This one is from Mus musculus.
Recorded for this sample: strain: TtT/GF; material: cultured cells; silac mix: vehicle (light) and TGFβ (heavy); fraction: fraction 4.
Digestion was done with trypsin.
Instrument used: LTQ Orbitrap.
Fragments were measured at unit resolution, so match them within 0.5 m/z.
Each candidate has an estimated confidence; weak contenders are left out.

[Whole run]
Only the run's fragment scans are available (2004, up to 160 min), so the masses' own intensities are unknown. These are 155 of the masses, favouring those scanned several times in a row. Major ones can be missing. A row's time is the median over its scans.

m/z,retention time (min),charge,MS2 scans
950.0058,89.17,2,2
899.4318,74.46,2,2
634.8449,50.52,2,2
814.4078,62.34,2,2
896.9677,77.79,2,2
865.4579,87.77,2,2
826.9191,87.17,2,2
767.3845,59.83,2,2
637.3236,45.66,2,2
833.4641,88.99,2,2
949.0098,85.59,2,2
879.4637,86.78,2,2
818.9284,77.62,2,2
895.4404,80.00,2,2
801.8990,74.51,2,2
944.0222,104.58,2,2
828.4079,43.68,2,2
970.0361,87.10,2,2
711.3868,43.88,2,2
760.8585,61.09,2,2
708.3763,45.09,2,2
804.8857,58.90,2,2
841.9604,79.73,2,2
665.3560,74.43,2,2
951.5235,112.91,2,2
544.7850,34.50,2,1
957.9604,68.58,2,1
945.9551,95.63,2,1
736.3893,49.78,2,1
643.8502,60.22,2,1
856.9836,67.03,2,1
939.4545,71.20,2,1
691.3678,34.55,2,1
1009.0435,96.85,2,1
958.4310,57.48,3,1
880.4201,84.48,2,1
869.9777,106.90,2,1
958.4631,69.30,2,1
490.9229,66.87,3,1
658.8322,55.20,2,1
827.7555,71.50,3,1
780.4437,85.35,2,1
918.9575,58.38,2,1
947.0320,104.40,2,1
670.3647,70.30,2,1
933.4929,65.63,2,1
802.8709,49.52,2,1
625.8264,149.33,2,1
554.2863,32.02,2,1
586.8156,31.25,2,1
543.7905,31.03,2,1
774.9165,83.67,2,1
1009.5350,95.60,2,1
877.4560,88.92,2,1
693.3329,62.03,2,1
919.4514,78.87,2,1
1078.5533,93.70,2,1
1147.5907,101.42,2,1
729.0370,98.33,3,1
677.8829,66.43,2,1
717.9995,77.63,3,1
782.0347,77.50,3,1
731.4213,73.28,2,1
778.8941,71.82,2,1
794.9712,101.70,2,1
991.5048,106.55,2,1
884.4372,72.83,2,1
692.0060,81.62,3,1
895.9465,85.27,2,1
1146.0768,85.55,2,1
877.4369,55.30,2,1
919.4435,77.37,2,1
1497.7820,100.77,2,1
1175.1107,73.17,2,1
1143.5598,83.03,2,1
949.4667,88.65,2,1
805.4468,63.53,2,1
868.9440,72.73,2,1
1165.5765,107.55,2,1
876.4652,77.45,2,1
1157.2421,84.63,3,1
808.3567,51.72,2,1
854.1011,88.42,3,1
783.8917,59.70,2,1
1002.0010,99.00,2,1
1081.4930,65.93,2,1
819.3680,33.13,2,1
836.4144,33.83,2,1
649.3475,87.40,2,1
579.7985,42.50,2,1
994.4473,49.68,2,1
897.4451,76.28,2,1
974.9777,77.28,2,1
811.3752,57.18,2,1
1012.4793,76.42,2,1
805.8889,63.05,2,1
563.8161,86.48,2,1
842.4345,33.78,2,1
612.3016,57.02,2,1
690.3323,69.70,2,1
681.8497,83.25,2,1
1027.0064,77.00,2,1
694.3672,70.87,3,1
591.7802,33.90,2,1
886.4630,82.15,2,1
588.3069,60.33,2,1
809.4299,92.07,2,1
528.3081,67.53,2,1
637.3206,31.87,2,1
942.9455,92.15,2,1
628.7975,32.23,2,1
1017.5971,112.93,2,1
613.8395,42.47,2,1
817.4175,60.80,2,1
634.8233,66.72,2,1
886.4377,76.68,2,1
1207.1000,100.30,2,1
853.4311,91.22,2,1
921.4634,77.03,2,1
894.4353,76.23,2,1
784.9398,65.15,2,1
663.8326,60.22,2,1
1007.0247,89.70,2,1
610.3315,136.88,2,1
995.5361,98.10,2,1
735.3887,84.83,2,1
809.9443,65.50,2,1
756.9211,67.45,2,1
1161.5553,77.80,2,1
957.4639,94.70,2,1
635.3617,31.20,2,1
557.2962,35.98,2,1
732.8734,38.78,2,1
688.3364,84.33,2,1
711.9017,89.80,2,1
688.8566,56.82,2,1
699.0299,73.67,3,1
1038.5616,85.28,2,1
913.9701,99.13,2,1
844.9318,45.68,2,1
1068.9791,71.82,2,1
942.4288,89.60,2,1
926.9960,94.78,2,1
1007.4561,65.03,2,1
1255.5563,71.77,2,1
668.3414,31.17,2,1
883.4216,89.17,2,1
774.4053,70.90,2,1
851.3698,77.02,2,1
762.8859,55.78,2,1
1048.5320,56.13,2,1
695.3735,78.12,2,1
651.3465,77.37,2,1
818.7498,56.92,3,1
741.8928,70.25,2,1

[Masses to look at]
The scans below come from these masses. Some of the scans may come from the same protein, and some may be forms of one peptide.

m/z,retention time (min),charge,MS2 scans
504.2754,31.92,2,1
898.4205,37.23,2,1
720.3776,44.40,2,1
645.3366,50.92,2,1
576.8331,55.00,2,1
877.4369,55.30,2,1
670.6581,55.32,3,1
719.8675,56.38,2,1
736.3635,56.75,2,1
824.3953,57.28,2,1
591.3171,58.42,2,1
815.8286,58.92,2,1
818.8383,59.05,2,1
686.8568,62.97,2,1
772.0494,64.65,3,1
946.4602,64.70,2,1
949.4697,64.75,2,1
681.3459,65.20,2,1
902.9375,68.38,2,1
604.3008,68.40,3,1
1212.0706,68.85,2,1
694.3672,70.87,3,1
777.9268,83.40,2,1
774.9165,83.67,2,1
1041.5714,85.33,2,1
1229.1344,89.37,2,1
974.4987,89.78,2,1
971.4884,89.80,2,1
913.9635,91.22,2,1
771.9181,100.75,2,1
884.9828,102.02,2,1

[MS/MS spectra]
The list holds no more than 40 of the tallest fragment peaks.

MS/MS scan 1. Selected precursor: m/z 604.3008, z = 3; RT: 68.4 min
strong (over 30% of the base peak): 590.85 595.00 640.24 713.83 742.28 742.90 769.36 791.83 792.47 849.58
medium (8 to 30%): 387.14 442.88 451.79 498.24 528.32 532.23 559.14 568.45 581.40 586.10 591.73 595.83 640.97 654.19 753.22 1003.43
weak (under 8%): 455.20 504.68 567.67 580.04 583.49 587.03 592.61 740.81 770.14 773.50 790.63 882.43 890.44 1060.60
Plausible peptides: {"IDVGFVYDEPGHAVMR(+6.02)": "high"}
Source protein: Myoferlin (Myof, Q69ZN7)
Marked peaks: 773.50 = y7; 387.14 = y7++; 451.79 = y8++; 590.85 = y10++; 640.24 = y11++; 713.83 = y12++; 742.28 = y13++; 791.83 = y14++; 528.32 = y14+++; 849.58 = y15++; 532.23 = b5; 455.20 = b8++; 568.45 = b10++; 442.88 = y8-H2O++

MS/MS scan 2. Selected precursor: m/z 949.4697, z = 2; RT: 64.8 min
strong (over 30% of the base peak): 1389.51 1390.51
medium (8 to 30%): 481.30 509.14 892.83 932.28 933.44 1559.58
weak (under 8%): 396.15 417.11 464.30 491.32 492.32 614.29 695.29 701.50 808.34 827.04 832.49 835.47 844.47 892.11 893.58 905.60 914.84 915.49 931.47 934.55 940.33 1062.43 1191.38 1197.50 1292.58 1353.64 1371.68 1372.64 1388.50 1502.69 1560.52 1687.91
Plausible peptides: {"LPQGLPTEETMSSTC(+57.02)LK(+6.02)": "high"}
Source protein: Large ribosomal subunit protein uL30m (Mrpl30, Q9D7N6)
Marked peaks: 614.29 = y5; 701.50 = y6; 832.49 = y7; 1062.43 = y9; 1191.38 = y10; 1389.51 = y12; 695.29 = y12++; 1502.69 = y13; 1559.58 = y14; 844.47 = y15++; 892.83 = y16++; 396.15 = b4; 509.14 = b5; 1197.50 = b11; 915.49 = y8-H2O; 835.47 = y15-H2O++; 491.32 = b5-H2O; 492.32 = b5-NH3; 1353.64 = b13-H2O; 481.30 = a5; 940.33 = prec-H2O++; 1390.51 = y12 iso1; 1560.52 = y14 iso1

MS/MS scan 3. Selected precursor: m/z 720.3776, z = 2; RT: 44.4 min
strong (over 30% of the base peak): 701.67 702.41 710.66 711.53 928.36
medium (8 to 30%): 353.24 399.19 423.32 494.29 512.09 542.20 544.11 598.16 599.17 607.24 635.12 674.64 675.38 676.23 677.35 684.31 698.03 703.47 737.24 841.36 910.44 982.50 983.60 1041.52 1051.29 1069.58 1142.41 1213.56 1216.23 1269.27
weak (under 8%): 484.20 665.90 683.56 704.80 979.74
Plausible peptides: {"ILATLSENNMEAK(+6.02)": "high"}
Source protein: Large ribosomal subunit protein mL46 (Mrpl46, Q9EQI8)
Marked peaks: 353.24 = y3; 484.20 = y4; 598.16 = y5; 841.36 = y7; 928.36 = y8; 1041.52 = y9; 1142.41 = y10; 1213.56 = y11; 607.24 = y11++; 399.19 = b4; 910.44 = y8-H2O; 494.29 = b5-H2O; 1069.58 = b10-H2O; 512.09 = b5 or y9-H2O++; 711.53 = prec-H2O++; 599.17 = y5 iso1

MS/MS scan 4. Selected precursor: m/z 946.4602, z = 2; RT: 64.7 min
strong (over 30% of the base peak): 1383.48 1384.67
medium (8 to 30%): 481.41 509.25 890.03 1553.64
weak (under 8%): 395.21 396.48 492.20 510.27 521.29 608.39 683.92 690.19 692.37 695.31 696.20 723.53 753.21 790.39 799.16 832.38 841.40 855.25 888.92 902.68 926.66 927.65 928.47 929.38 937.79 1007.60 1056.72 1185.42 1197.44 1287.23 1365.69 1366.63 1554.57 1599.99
Against scan 2, the neutral mass is about 6.02 Da lighter. Shared peaks include scan 2's b5 and b11. Moved by the same mass, divided by the ion's charge: that scan's y5 to 608.39, y6 to 695.31, y10 to 1185.42, y12 to 1383.48, y12++ to 692.37.
Plausible peptides: {"LPQGLPTEETMSSTC(+57.02)LK": "high"}
Source protein: Large ribosomal subunit protein uL30m (Mrpl30, Q9D7N6)
Marked peaks: 521.29 = y4; 608.39 = y5; 695.31 = y6; 1185.42 = y10; 1383.48 = y12; 692.37 = y12++; 1553.64 = y14; 841.40 = y15++; 890.03 = y16++; 509.25 = b5; 1197.44 = b11; 1365.69 = y12-H2O; 832.38 = y15-H2O++; 492.20 = b5-NH3; 690.19 = b7-NH3; 481.41 = a5; 510.27 = b5 iso1; 696.20 = y6 iso1; 1384.67 = y12 iso1; 1554.57 = y14 iso1

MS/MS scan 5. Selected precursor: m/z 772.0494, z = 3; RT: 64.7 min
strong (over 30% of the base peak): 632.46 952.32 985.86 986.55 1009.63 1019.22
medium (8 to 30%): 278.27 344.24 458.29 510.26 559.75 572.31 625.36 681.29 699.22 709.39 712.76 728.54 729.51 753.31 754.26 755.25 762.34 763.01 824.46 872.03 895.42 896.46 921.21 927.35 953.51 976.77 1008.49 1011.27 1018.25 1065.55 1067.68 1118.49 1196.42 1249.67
Plausible peptides: {"MR(+6.02)PEQEELVMLGADHVEYR(+6.02)": "high"}
Source protein: Protein-tyrosine sulfotransferase 2 (Tpst2, O88856)
Marked peaks: 344.24 = y2; 572.31 = y4; 709.39 = y5; 824.46 = y6; 895.42 = y7; 952.32 = y8; 1065.55 = y9; 1196.42 = y10; 1011.27 = y17++; 728.54 = y18+++; 1019.22 = b8; 510.26 = b8++; 1118.49 = b9; 559.75 = b9++; 1249.67 = b10; 625.36 = b10++; 872.03 = b15++; 985.86 = b17++; 1067.68 = b18++; 896.46 = y7 iso1; 953.51 = y8 iso1

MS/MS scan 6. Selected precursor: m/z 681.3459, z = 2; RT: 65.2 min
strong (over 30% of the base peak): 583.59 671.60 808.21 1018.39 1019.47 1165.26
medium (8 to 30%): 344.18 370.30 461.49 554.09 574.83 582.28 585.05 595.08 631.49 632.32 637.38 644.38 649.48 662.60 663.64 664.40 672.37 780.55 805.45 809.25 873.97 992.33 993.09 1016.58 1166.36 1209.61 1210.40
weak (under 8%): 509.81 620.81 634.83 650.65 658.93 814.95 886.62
Plausible peptides: {"VPFPIPEPDGC(+57.02)K(+6.02)": "high"}
Source protein: NPC intracellular cholesterol transporter 2 (Npc2, Q9Z0J0)
Marked peaks: 370.30 = y3; 582.28 = y5; 808.21 = y7; 461.49 = y8++; 1018.39 = y9; 509.81 = y9++; 1165.26 = y10; 583.59 = y10++; 344.18 = b3; 554.09 = b5; 992.33 = b9; 1209.61 = b11; 809.25 = y7 iso1; 1019.47 = y9 iso1; 1166.36 = y10 iso1

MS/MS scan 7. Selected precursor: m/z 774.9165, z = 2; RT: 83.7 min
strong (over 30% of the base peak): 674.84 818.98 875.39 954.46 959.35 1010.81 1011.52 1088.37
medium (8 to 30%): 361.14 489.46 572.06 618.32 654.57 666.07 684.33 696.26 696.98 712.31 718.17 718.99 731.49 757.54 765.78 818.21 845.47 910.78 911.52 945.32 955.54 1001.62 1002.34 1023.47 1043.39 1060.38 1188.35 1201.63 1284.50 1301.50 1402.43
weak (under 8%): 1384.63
Plausible peptides: {"ISFLENNLEQLTK": "high"}
Source protein: Kinesin-1 heavy chain (Kif5b, Q61768) (or a close relative)
Marked peaks: 361.14 = y3; 489.46 = y4; 618.32 = y5; 731.49 = y6; 845.47 = y7; 959.35 = y8; 1088.37 = y9; 1201.63 = y10; 674.84 = y11++; 718.17 = y12++; 818.21 = b7; 1060.38 = b9; 1188.35 = b10; 1301.50 = b11; 1402.43 = b12; 572.06 = b5-H2O; 1043.39 = b9-NH3; 1284.50 = b11-NH3; 1384.63 = b12-H2O; 765.78 = prec-H2O++

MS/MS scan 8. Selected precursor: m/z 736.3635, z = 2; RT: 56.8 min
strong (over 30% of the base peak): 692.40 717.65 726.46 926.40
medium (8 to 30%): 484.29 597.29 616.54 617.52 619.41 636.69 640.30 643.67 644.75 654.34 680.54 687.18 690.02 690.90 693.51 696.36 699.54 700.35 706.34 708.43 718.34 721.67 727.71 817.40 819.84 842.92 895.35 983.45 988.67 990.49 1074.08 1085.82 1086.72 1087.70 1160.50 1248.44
Plausible peptides: {"VSAQC(+57.02)LSEIEMAK(+6.02)": "high"}
Source protein: Flotillin-1 (Flot1, O08917)
Marked peaks: 484.29 = y4; 597.29 = y5; 726.46 = y6; 926.40 = y8; 1248.44 = b11; 708.43 = y6-H2O

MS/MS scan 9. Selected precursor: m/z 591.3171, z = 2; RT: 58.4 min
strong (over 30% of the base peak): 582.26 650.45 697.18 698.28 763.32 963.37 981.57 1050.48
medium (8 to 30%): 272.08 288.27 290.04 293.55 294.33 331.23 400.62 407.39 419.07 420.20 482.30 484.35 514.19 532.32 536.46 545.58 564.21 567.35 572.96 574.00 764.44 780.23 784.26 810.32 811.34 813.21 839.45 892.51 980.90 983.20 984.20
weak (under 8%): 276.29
Plausible peptides: {"MSAEINEIIR(+6.02)": "high"}
Source protein: Vinculin (Vcl, Q64727)
Marked peaks: 294.33 = y2; 407.39 = y3; 536.46 = y4; 650.45 = y5; 763.32 = y6; 892.51 = y7; 963.37 = y8; 482.30 = y8++; 1050.48 = y9; 290.04 = b3; 419.07 = b4; 532.32 = b5; 276.29 = y2-H2O; 272.08 = b3-H2O; 514.19 = b5-H2O; 582.26 = prec-H2O++; 764.44 = y6 iso1

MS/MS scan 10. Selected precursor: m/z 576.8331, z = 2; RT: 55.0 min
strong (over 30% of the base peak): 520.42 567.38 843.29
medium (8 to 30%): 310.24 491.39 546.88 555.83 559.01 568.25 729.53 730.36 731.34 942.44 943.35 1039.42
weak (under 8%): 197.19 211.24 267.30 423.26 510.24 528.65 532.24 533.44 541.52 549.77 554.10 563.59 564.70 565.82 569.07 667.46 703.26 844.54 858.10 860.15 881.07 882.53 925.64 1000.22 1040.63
Plausible peptides: {"IPVLYGEVEK(+6.02)": "high"}
Source protein: Methionine adenosyltransferase 2 subunit beta (Mat2b, Q99LB6)
Marked peaks: 510.24 = y4; 567.38 = y5; 730.36 = y6; 843.29 = y7; 942.44 = y8; 1039.42 = y9; 520.42 = y9++; 211.24 = b2; 310.24 = b3; 423.26 = b4; 731.34 = y6 iso1; 943.35 = y8 iso1

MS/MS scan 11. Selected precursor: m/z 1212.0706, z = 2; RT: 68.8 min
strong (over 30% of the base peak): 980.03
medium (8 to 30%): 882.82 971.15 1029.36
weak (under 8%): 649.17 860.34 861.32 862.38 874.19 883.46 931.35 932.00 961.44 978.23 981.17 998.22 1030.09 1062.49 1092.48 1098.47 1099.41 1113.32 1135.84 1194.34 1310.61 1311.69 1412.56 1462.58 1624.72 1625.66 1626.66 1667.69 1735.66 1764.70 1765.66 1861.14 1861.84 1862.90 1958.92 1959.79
Plausible peptides: {"SYDVPPPPMEPDHPFYSNISK(+6.02)": "high"}
Source protein: Phosphoglycerate mutase 1 (Pgam1, Q9DBJ1)
Marked peaks: 961.44 = y8; 1098.47 = y9; 1310.61 = y11; 1764.70 = y15; 882.82 = y15++; 1861.84 = y16; 931.35 = y16++; 1958.92 = y17; 980.03 = y17++; 1029.36 = y18++; 1113.32 = b10; 1462.58 = b13; 971.15 = y17-H2O++; 1099.41 = y9 iso1; 1311.69 = y11 iso1; 1765.66 = y15 iso1; 1862.90 = y16 iso1; 1959.79 = y17 iso1

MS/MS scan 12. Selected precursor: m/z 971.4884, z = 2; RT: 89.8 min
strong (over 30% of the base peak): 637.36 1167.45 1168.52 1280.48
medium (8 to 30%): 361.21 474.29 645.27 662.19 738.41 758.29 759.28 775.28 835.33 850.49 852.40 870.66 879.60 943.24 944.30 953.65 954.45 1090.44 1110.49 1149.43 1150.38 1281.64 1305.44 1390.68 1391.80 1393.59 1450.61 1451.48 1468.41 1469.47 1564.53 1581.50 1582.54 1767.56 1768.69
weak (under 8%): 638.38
Plausible peptides: {"ALYSNILGEENTYLWR": "high"}
Source protein: Solute carrier family 25 member 3 (Slc25a3, Q8VEM8)
Marked peaks: 361.21 = y2; 474.29 = y3; 637.36 = y4; 738.41 = y5; 852.40 = y6; 1110.49 = y8; 1167.45 = y9; 1280.48 = y10; 1393.59 = y11; 879.60 = y14++; 662.19 = b6; 775.28 = b7; 1090.44 = b10; 1305.44 = b12; 1468.41 = b13; 1581.50 = b14; 1767.56 = b15; 835.33 = y6-NH3; 1149.43 = y9-H2O; 1150.38 = y9-NH3; 645.27 = b6-NH3; 758.29 = b7-NH3; 943.24 = b9-H2O; 944.30 = b9-NH3; 1450.61 = b13-H2O; 1451.48 = b13-NH3; 1564.53 = b14-NH3; 638.38 = y4 iso1; 759.28 = b7-NH3 iso1; 1168.52 = y9 iso1; 1281.64 = y10 iso1; 1469.47 = b13 iso1; 1582.54 = b14 iso1; 1768.69 = b15 iso1

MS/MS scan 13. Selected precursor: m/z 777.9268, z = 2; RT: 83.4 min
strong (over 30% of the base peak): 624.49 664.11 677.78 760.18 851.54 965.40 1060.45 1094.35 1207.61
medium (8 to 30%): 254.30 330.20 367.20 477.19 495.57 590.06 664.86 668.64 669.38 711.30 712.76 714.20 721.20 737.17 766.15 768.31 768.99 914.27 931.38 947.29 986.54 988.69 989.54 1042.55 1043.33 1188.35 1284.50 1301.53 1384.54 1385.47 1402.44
Relative to scan 7, this peptide measures about 6.02 Da heavier. The peaks in common include that scan's b9, b10, b11 and b12. Shifted by that mass: scan 7's y3 to 367.20, y5 to 624.49, y6 to 737.17, y7 to 851.54, y8 to 965.40.
Plausible peptides: {"ISFLENNLEQLTK(+6.02)": "high"}
Source protein: Kinesin-1 heavy chain (Kif5b, Q61768) (or a close relative)
Marked peaks: 254.30 = y2; 367.20 = y3; 624.49 = y5; 737.17 = y6; 851.54 = y7; 965.40 = y8; 1094.35 = y9; 1207.61 = y10; 677.78 = y11++; 721.20 = y12++; 590.06 = b5; 931.38 = b8; 1060.45 = b9; 1188.35 = b10; 1301.53 = b11; 1402.44 = b12; 477.19 = y4-H2O; 330.20 = b3-H2O; 914.27 = b8-NH3; 1284.50 = b11-NH3; 1384.54 = b12-H2O; 768.99 = prec-H2O++; 1385.47 = b12-H2O iso1

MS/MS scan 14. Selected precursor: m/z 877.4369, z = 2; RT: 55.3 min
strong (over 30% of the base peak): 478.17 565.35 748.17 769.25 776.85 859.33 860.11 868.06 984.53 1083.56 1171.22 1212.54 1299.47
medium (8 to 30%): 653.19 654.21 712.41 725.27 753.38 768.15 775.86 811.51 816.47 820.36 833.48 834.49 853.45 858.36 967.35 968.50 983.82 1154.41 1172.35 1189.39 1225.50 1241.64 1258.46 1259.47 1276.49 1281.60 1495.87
Plausible peptides: {"NSGPVSEVNTGFSPEVK(+6.02)": "high"}
Source protein: Serine/arginine repetitive matrix protein 2 (Srrm2, Q8BTI8)
Marked peaks: 478.17 = y4; 565.35 = y5; 712.41 = y6; 769.25 = y7; 984.53 = y9; 1083.56 = y10; 1212.54 = y11; 1299.47 = y12; 1495.87 = y14; 748.17 = y14++; 776.85 = y15++; 820.36 = y16++; 1189.39 = b12; 1276.49 = b13; 853.45 = y8-NH3; 1281.60 = y12-H2O; 811.51 = y16-H2O++; 653.19 = b7-H2O; 753.38 = b8-NH3; 1258.46 = b13-H2O; 967.35 = b10-H2O or y9-NH3; 868.06 = prec-H2O++

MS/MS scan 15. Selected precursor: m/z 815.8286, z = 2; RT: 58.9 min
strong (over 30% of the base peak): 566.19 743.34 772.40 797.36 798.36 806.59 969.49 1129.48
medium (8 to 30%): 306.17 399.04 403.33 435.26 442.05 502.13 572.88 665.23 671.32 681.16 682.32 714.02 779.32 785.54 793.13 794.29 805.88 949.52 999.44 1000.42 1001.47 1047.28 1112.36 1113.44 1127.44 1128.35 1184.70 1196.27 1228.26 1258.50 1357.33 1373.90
Plausible peptides: {"C(+57.02)IEVC(+57.02)C(+57.02)GSVMEMR": "high"}
Source protein: Sodium/potassium-transporting ATPase subunit alpha-1 (Atp1a1, Q8VDN2)
Marked peaks: 306.17 = y2; 435.26 = y3; 566.19 = y4; 665.23 = y5; 969.49 = y8; 1129.48 = y9; 1228.26 = y10; 1357.33 = y11; 403.33 = b3; 502.13 = b4; 1196.27 = b10; 1112.36 = y9-NH3; 1047.28 = b9-H2O; 806.59 = prec-H2O++

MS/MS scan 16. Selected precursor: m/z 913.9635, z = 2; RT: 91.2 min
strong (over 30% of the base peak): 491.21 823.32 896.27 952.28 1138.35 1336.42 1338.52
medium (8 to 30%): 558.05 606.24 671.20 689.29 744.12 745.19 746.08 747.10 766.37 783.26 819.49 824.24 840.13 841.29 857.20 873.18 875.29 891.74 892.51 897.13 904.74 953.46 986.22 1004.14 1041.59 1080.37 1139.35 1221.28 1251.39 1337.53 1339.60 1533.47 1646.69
Plausible peptides: {"YVLLSIWEGC(+57.02)DPVNR(+6.02)": "high"}
Source protein: Prolyl endopeptidase (Prep, Q9QUR6)
Marked peaks: 491.21 = y4; 606.24 = y5; 766.37 = y6; 823.32 = y7; 952.28 = y8; 1138.35 = y9; 1251.39 = y10; 1338.52 = y11; 783.26 = y13++; 689.29 = b6; 875.29 = b7; 1336.42 = b11; 1646.69 = b14; 558.05 = b5-H2O; 671.20 = b6-H2O; 904.74 = prec-H2O++; 824.24 = y7 iso1; 953.46 = y8 iso1; 1139.35 = y9 iso1; 1337.53 = b11 iso1; 1339.60 = y11 iso1

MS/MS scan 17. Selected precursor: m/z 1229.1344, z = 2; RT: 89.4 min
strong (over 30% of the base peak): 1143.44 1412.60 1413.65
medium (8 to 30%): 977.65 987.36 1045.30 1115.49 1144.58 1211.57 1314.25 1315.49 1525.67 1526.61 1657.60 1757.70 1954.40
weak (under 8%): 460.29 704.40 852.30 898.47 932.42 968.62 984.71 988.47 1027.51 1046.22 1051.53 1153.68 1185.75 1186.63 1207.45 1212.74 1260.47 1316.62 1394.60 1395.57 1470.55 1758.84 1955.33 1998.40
Plausible peptides: {"VEGAFPVTMLPGDGVGPELMHAVK(+6.02)": "fairly high"}
Source protein: Isocitrate dehydrogenase [NAD] subunit, mitochondrial (Idh3b, Q91VA7)
Marked peaks: 460.29 = y4; 704.40 = y6; 987.36 = y9; 1143.44 = y11; 1315.49 = y13; 1412.60 = y14; 1525.67 = y15; 1757.70 = y17; 977.65 = y19++; 1115.49 = y22++; 932.42 = b9; 1045.30 = b10; 1470.55 = b15; 1394.60 = y14-H2O; 1027.51 = b10-H2O; 988.47 = y9 iso1; 1046.22 = b10 iso1; 1144.58 = y11 iso1; 1316.62 = y13 iso1; 1413.65 = y14 iso1; 1526.61 = y15 iso1; 1758.84 = y17 iso1

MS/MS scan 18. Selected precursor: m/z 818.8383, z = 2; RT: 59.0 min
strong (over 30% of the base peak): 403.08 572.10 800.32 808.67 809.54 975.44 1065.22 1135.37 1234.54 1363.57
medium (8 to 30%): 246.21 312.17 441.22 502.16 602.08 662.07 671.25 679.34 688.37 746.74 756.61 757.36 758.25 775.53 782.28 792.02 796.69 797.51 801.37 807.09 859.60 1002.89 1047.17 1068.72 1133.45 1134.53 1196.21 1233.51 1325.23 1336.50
Against scan 15, this peptide measures about 6.02 Da heavier. Recurring here: that scan's b3, b4 and b10. Moved by the same mass: that scan's y2 to 312.17, y3 to 441.22, y4 to 572.10, y5 to 671.25, y8 to 975.44.
Plausible peptides: {"C(+57.02)IEVC(+57.02)C(+57.02)GSVMEMR(+6.02)": "high"}
Source protein: Sodium/potassium-transporting ATPase subunit alpha-1 (Atp1a1, Q8VDN2)
Marked peaks: 312.17 = y2; 441.22 = y3; 572.10 = y4; 671.25 = y5; 758.25 = y6; 975.44 = y8; 1135.37 = y9; 1234.54 = y10; 1363.57 = y11; 403.08 = b3; 502.16 = b4; 662.07 = b5; 1065.22 = b9; 1196.21 = b10; 1325.23 = b11; 246.21 = a2; 809.54 = prec-H2O++

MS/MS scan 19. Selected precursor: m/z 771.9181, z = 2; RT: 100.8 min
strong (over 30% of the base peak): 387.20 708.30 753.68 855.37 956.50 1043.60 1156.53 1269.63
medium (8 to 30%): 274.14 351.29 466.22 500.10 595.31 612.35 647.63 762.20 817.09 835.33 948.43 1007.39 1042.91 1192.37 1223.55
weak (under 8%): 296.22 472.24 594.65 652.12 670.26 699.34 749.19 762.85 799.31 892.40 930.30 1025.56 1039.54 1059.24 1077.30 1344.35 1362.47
Plausible peptides: {"LC(+57.02)LISTFLEDGIR(+6.02)": "high"}
Source protein: Surfeit locus protein 4 (Surf4, Q64310)
Marked peaks: 351.29 = y3; 466.22 = y4; 595.31 = y5; 708.30 = y6; 855.37 = y7; 956.50 = y8; 1043.60 = y9; 1156.53 = y10; 1269.63 = y11; 274.14 = b2; 387.20 = b3; 500.10 = b4; 835.33 = b7; 948.43 = b8; 1077.30 = b9; 1192.37 = b10; 1362.47 = b12; 1025.56 = y9-H2O; 670.26 = b6-H2O; 930.30 = b8-H2O; 472.24 = a4; 762.85 = prec-H2O++

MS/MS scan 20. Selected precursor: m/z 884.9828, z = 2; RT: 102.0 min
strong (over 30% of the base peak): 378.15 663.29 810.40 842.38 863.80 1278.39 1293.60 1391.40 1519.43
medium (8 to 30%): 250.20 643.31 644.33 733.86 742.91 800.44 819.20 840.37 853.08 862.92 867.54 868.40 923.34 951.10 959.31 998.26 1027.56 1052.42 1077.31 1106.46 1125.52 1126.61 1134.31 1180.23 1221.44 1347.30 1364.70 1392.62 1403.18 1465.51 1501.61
Plausible peptides: {"YGALALQEIFDGIQPK(+6.02)": "high"}
Source protein: Exportin-2 (Cse1l, Q9ERK4)
Marked peaks: 250.20 = y2; 378.15 = y3; 663.29 = y6; 810.40 = y7; 923.34 = y8; 1052.42 = y9; 1293.60 = y11; 1364.70 = y12; 959.31 = b9; 1106.46 = b10; 1221.44 = b11; 1278.39 = b12; 1391.40 = b13; 1519.43 = b14; 1501.61 = b14-H2O

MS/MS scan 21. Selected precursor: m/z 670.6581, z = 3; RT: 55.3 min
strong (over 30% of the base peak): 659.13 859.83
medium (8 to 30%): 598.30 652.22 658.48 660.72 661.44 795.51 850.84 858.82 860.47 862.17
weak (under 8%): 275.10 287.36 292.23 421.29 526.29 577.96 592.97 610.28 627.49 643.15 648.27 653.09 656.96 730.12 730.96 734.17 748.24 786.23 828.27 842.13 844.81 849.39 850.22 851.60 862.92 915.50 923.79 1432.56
Plausible peptides: {"YQEEFEHFQQELDK(+6.02)K(+6.02)": "high"}
Source protein: Protein ERGIC-53 (Lman1, Q9D0F3)
Marked peaks: 287.36 = y2; 592.97 = y9++; 730.96 = y11++; 795.51 = y12++; 859.83 = y13++; 292.23 = b2; 421.29 = b3; 748.24 = b11++; 862.17 = b13++; 627.49 = y5-NH3; 850.84 = y13-H2O++; 275.10 = b2-NH3

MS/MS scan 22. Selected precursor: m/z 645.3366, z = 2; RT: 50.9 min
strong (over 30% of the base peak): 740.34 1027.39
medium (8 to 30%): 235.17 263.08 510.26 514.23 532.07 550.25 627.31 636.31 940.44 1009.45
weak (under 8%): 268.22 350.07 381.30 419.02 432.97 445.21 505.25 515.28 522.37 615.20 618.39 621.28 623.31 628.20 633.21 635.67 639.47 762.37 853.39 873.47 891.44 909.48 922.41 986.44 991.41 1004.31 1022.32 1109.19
Plausible peptides: {"YVSSLTEEISR(+6.02)": "high"}
Source protein: Protein ERGIC-53 (Lman1, Q9D0F3)
Marked peaks: 268.22 = y2; 381.30 = y3; 510.26 = y4; 740.34 = y6; 853.39 = y7; 940.44 = y8; 1027.39 = y9; 514.23 = y9++; 263.08 = b2; 350.07 = b3; 550.25 = b5; 1022.32 = b9; 621.28 = y5-H2O; 922.41 = y8-H2O; 1009.45 = y9-H2O; 505.25 = y9-H2O++; 633.21 = b6-H2O; 762.37 = b7-H2O; 1004.31 = b9-H2O; 235.17 = a2; 636.31 = prec-H2O++

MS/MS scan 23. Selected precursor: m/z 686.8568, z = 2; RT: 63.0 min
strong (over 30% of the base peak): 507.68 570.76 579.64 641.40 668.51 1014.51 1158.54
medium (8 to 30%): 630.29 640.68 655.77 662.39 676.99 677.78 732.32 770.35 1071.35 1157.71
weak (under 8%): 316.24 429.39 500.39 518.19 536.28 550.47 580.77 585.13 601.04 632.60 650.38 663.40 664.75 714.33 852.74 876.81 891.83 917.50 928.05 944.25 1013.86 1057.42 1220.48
Plausible peptides: {"ITSGPFEPDLYK(+6.02)": "high"}
Source protein: Proliferation-associated protein 2G4 (Pa2g4, P50580)
Marked peaks: 316.24 = y2; 429.39 = y3; 641.40 = y5; 770.35 = y6; 917.50 = y7; 1014.51 = y8; 507.68 = y8++; 1071.35 = y9; 536.28 = y9++; 1158.54 = y10; 579.64 = y10++; 630.29 = y11++; 732.32 = b7; 944.25 = b9; 1057.42 = b10; 1220.48 = b11; 570.76 = y10-H2O++; 585.13 = b6-H2O; 714.33 = b7-H2O; 677.78 = prec-H2O++

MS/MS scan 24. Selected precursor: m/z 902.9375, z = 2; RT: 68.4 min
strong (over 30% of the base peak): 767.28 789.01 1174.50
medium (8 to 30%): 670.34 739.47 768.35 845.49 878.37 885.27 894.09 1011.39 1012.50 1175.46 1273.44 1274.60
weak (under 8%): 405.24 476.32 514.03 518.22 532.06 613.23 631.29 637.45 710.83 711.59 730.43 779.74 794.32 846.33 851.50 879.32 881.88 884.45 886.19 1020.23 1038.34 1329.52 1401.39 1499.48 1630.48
Compared with scan 1, this peptide measures about 6.02 Da lighter. The peaks in common include that scan's b5. Moved by the same mass, divided by the ion's charge: scan 1's y7 to 767.28, y11++ to 637.45, y12++ to 710.83, y13++ to 739.47, y14++ to 789.01.
Plausible peptides: {"IDVGFVYDEPGHAVMR": "high"}
Source protein: Myoferlin (Myof, Q69ZN7)
Marked peaks: 405.24 = y3; 476.32 = y4; 670.34 = y6; 767.28 = y7; 1011.39 = y9; 1174.50 = y10; 1273.44 = y11; 637.45 = y11++; 710.83 = y12++; 739.47 = y13++; 789.01 = y14++; 532.06 = b5; 631.29 = b6; 794.32 = b7; 1038.34 = b9; 1329.52 = b12; 1499.48 = b14; 1630.48 = b15; 878.37 = y8-H2O; 730.43 = y13-H2O++; 514.03 = b5-H2O; 1020.23 = b9-H2O; 894.09 = prec-H2O++; 768.35 = y7 iso1; 1012.50 = y9 iso1; 1175.46 = y10 iso1; 1274.60 = y11 iso1

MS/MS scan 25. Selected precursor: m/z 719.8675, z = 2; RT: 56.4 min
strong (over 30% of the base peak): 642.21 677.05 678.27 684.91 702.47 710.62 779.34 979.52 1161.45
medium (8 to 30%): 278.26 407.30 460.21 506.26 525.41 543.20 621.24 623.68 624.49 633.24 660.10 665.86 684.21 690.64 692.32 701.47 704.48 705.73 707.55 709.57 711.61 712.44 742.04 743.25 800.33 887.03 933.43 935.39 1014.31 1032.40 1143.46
Plausible peptides: {"GGTLMTVTGDVEPR(+6.02)": "high"}
Source protein: Cleavage stimulation factor subunit 2 (Cstf2, Q8BIQ5)
Marked peaks: 278.26 = y2; 407.30 = y3; 506.26 = y4; 621.24 = y5; 678.27 = y6; 779.34 = y7; 979.52 = y9; 460.21 = b5; 933.43 = b10; 1032.40 = b11; 1161.45 = b12; 543.20 = b6-H2O; 642.21 = b7-H2O; 743.25 = b8-H2O; 800.33 = b9-H2O; 1143.46 = b12-H2O; 710.62 = prec-H2O++

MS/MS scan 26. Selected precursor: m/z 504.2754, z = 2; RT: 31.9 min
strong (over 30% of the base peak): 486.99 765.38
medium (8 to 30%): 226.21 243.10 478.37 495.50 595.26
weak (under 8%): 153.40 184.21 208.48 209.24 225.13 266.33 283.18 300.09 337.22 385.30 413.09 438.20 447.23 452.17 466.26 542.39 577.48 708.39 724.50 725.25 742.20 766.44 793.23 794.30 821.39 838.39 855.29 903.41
Plausible peptides: {"NQGIEEALK(+6.02)": "high"}
Source protein: Vinculin (Vcl, Q64727)
Marked peaks: 337.22 = y3; 466.26 = y4; 595.26 = y5; 708.39 = y6; 765.38 = y7; 447.23 = y8++; 243.10 = b2; 300.09 = b3; 413.09 = b4; 855.29 = b8; 438.20 = y8-H2O++; 225.13 = b2-H2O; 226.21 = b2-NH3; 838.39 = b8-NH3; 495.50 = prec-H2O++; 766.44 = y7 iso1

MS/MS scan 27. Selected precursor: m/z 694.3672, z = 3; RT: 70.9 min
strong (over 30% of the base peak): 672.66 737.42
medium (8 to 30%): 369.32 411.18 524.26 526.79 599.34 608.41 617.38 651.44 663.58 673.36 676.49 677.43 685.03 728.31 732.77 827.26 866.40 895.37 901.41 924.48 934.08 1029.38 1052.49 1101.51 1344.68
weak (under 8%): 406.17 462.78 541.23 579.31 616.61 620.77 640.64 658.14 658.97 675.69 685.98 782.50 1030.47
Plausible peptides: {"ER(+6.02)PDLPPIQYEPVLC(+57.02)SR(+6.02)": "high"}
Source protein: Protein transport protein Sec23A (Sec23a, Q01405)
Marked peaks: 541.23 = y4; 737.42 = y6; 369.32 = y6++; 866.40 = y7; 1029.38 = y8; 579.31 = y9++; 732.77 = y12++; 895.37 = y15++; 651.44 = y16+++; 617.38 = b5; 406.17 = b7++; 924.48 = b8; 462.78 = b8++; 1052.49 = b9; 526.79 = b9++; 608.41 = b10++; 1344.68 = b11; 672.66 = b11++; 827.26 = b14++; 411.18 = y3-NH3; 524.26 = y4-NH3; 599.34 = b10-H2O++ or b5-H2O; 1030.47 = y8 iso1

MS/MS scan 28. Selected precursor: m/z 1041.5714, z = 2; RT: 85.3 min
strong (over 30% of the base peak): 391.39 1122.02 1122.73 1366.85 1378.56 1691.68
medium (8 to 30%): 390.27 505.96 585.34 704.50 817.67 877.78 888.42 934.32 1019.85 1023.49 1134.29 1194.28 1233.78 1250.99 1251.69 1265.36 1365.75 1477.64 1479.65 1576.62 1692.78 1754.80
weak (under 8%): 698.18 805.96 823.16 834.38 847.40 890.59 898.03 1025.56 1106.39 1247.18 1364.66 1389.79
Plausible peptides: {"TLISGMIDEPHAIVVDPLR(+6.02)": "high"}
Source protein: Prolow-density lipoprotein receptor-related protein 1 (Lrp1, Q91ZX7)
Marked peaks: 391.39 = y3; 505.96 = y4; 704.50 = y6; 817.67 = y7; 888.42 = y8; 1025.56 = y9; 1122.73 = y10; 1251.69 = y11; 1366.85 = y12; 1479.65 = y13; 805.96 = y14++; 834.38 = y15++; 1754.80 = y16; 877.78 = y16++; 934.32 = y17++; 1194.28 = b11; 1265.36 = b12; 1378.56 = b13; 1477.64 = b14; 1576.62 = b15; 1691.68 = b16; 585.34 = b6-H2O; 698.18 = b7-H2O; 1692.78 = b16 iso1

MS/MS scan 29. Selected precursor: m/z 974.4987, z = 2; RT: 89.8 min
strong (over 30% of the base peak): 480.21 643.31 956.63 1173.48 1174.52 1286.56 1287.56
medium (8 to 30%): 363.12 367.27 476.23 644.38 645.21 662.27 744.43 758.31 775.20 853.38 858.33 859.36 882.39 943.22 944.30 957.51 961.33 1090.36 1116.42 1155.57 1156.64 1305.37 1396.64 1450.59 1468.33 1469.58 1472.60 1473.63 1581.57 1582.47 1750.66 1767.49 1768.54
Compared with scan 12, the neutral mass is about 6.02 Da heavier. The peaks in common include that scan's b6, b7, b10, b12, b13, b14 and b15. Moved by the same mass: scan 12's y2 to 367.27, y3 to 480.21, y4 to 643.31, y5 to 744.43, y6 to 858.33.
Plausible peptides: {"ALYSNILGEENTYLWR(+6.02)": "high"}
Source protein: Solute carrier family 25 member 3 (Slc25a3, Q8VEM8)
Marked peaks: 367.27 = y2; 480.21 = y3; 643.31 = y4; 744.43 = y5; 858.33 = y6; 1116.42 = y8; 1173.48 = y9; 1286.56 = y10; 882.39 = y14++; 662.27 = b6; 775.20 = b7; 961.33 = b9; 1090.36 = b10; 1305.37 = b12; 1468.33 = b13; 1581.57 = b14; 1767.49 = b15; 1155.57 = y9-H2O; 645.21 = b6-NH3; 758.31 = b7-NH3; 943.22 = b9-H2O; 1450.59 = b13-H2O; 1750.66 = b15-NH3; 644.38 = y4 iso1; 859.36 = y6 iso1; 1156.64 = y9-H2O iso1; 1174.52 = y9 iso1; 1287.56 = y10 iso1; 1582.47 = b14 iso1; 1768.54 = b15 iso1

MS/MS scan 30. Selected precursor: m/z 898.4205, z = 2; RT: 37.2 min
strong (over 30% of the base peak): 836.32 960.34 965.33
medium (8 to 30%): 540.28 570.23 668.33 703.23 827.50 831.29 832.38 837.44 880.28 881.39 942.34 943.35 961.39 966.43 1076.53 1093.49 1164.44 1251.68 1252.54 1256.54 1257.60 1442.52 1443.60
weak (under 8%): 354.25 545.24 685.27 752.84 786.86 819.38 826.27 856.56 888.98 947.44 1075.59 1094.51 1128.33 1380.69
Plausible peptides: {"AAC(+57.02)LESAQEPAGAWSNK(+6.02)": "high"}
Source protein: Vigilin (Hdlbp, Q8VDJ3)
Marked peaks: 354.25 = y3; 540.28 = y4; 668.33 = y6; 836.32 = y8; 965.33 = y9; 1093.49 = y10; 1164.44 = y11; 1251.68 = y12; 1380.69 = y13; 827.50 = y15++; 545.24 = b5; 703.23 = b7; 831.29 = b8; 960.34 = b9; 1128.33 = b11; 1256.54 = b13; 1442.52 = b14; 819.38 = y8-NH3; 947.44 = y9-H2O; 1075.59 = y10-H2O; 1076.53 = y10-NH3; 685.27 = b7-H2O; 942.34 = b9-H2O; 832.38 = b8 iso1; 837.44 = y8 iso1; 961.39 = b9 iso1; 966.43 = y9 iso1; 1094.51 = y10 iso1; 1252.54 = y12 iso1; 1257.60 = b13 iso1; 1443.60 = b14 iso1

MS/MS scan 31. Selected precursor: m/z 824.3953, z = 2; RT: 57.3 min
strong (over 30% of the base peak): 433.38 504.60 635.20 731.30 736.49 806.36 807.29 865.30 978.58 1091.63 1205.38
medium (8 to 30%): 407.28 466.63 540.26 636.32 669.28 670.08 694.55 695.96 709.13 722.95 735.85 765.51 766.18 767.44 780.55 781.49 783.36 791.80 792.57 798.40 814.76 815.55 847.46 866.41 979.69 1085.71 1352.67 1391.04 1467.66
Plausible peptides: {"GEAGQNLLETMAHDR(+6.02)": "high"}
Source protein: E3 SUMO-protein ligase RanBP2 (Ranbp2, Q9ERU9)
Marked peaks: 504.60 = y4; 635.20 = y5; 736.49 = y6; 865.30 = y7; 978.58 = y8; 1091.63 = y9; 1205.38 = y10; 695.96 = y12++; 731.30 = y13++; 783.36 = b8; 1352.67 = b13; 1467.66 = b14; 847.46 = y7-H2O; 540.26 = b6-NH3; 765.51 = b8-H2O; 433.38 = y3 or y7++; 636.32 = y5 iso1; 866.41 = y7 iso1; 979.69 = y8 iso1

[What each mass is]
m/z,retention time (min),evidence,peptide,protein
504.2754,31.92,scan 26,NQGIEEALK(+6.02),Vcl
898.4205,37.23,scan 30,AAC(+57.02)LESAQEPAGAWSNK(+6.02),Hdlbp
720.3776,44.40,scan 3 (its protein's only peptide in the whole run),ILATLSENNMEAK(+6.02),Mrpl46 (rests on one peptide)
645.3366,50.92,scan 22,YVSSLTEEISR(+6.02),Lman1
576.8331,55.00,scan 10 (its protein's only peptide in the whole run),IPVLYGEVEK(+6.02),Mat2b (rests on one peptide)
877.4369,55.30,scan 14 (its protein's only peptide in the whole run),NSGPVSEVNTGFSPEVK(+6.02),Srrm2 (rests on one peptide)
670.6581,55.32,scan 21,YQEEFEHFQQELDK(+6.02)K(+6.02),Lman1
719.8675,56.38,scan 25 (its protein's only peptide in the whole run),GGTLMTVTGDVEPR(+6.02),Cstf2 (rests on one peptide)
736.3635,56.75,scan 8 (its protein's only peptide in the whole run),VSAQC(+57.02)LSEIEMAK(+6.02),Flot1 (rests on one peptide)
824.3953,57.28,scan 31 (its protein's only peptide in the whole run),GEAGQNLLETMAHDR(+6.02),Ranbp2 (rests on one peptide)
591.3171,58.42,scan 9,MSAEINEIIR(+6.02),Vcl
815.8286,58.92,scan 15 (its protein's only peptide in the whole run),C(+57.02)IEVC(+57.02)C(+57.02)GSVMEMR,Atp1a1 (rests on one peptide)
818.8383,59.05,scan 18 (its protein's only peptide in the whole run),C(+57.02)IEVC(+57.02)C(+57.02)GSVMEMR(+6.02),Atp1a1 (rests on one peptide)
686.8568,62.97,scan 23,ITSGPFEPDLYK(+6.02),Pa2g4
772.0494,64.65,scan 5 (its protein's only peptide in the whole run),MR(+6.02)PEQEELVMLGADHVEYR(+6.02),Tpst2 (rests on one peptide)
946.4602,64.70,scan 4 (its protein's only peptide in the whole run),LPQGLPTEETMSSTC(+57.02)LK,Mrpl30 (rests on one peptide)
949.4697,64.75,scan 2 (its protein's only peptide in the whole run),LPQGLPTEETMSSTC(+57.02)LK(+6.02),Mrpl30 (rests on one peptide)
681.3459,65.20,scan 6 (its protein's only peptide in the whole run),VPFPIPEPDGC(+57.02)K(+6.02),Npc2 (rests on one peptide)
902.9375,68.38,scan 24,IDVGFVYDEPGHAVMR,Myof
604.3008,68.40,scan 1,IDVGFVYDEPGHAVMR(+6.02),Myof
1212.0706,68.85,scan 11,SYDVPPPPMEPDHPFYSNISK(+6.02),Pgam1
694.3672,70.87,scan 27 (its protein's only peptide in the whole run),ER(+6.02)PDLPPIQYEPVLC(+57.02)SR(+6.02),Sec23a (rests on one peptide)
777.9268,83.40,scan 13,ISFLENNLEQLTK(+6.02),Kif5b (or a close relative)
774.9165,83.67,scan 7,ISFLENNLEQLTK,Kif5b (or a close relative)
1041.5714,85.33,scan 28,TLISGMIDEPHAIVVDPLR(+6.02),Lrp1
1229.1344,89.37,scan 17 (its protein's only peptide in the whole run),VEGAFPVTMLPGDGVGPELMHAVK(+6.02),Idh3b (rests on one peptide)
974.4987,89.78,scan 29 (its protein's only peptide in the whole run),ALYSNILGEENTYLWR(+6.02),Slc25a3 (rests on one peptide)
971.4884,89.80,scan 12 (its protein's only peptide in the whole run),ALYSNILGEENTYLWR,Slc25a3 (rests on one peptide)
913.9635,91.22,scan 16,YVLLSIWEGC(+57.02)DPVNR(+6.02),Prep
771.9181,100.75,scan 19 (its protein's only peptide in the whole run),LC(+57.02)LISTFLEDGIR(+6.02),Surf4 (rests on one peptide)
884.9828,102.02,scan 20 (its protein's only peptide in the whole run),YGALALQEIFDGIQPK(+6.02),Cse1l (rests on one peptide)

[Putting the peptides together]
- Scans 9 and 26: 2 peptides of Vinculin (Vcl, Q64727). These scans cover residues 220-228 and 237-246 of its 1066 residues.
- Scans 21 and 22: 2 peptides of Protein ERGIC-53 (Lman1, Q9D0F3). These scans cover residues 297-311 and 370-380 of its 517 residues.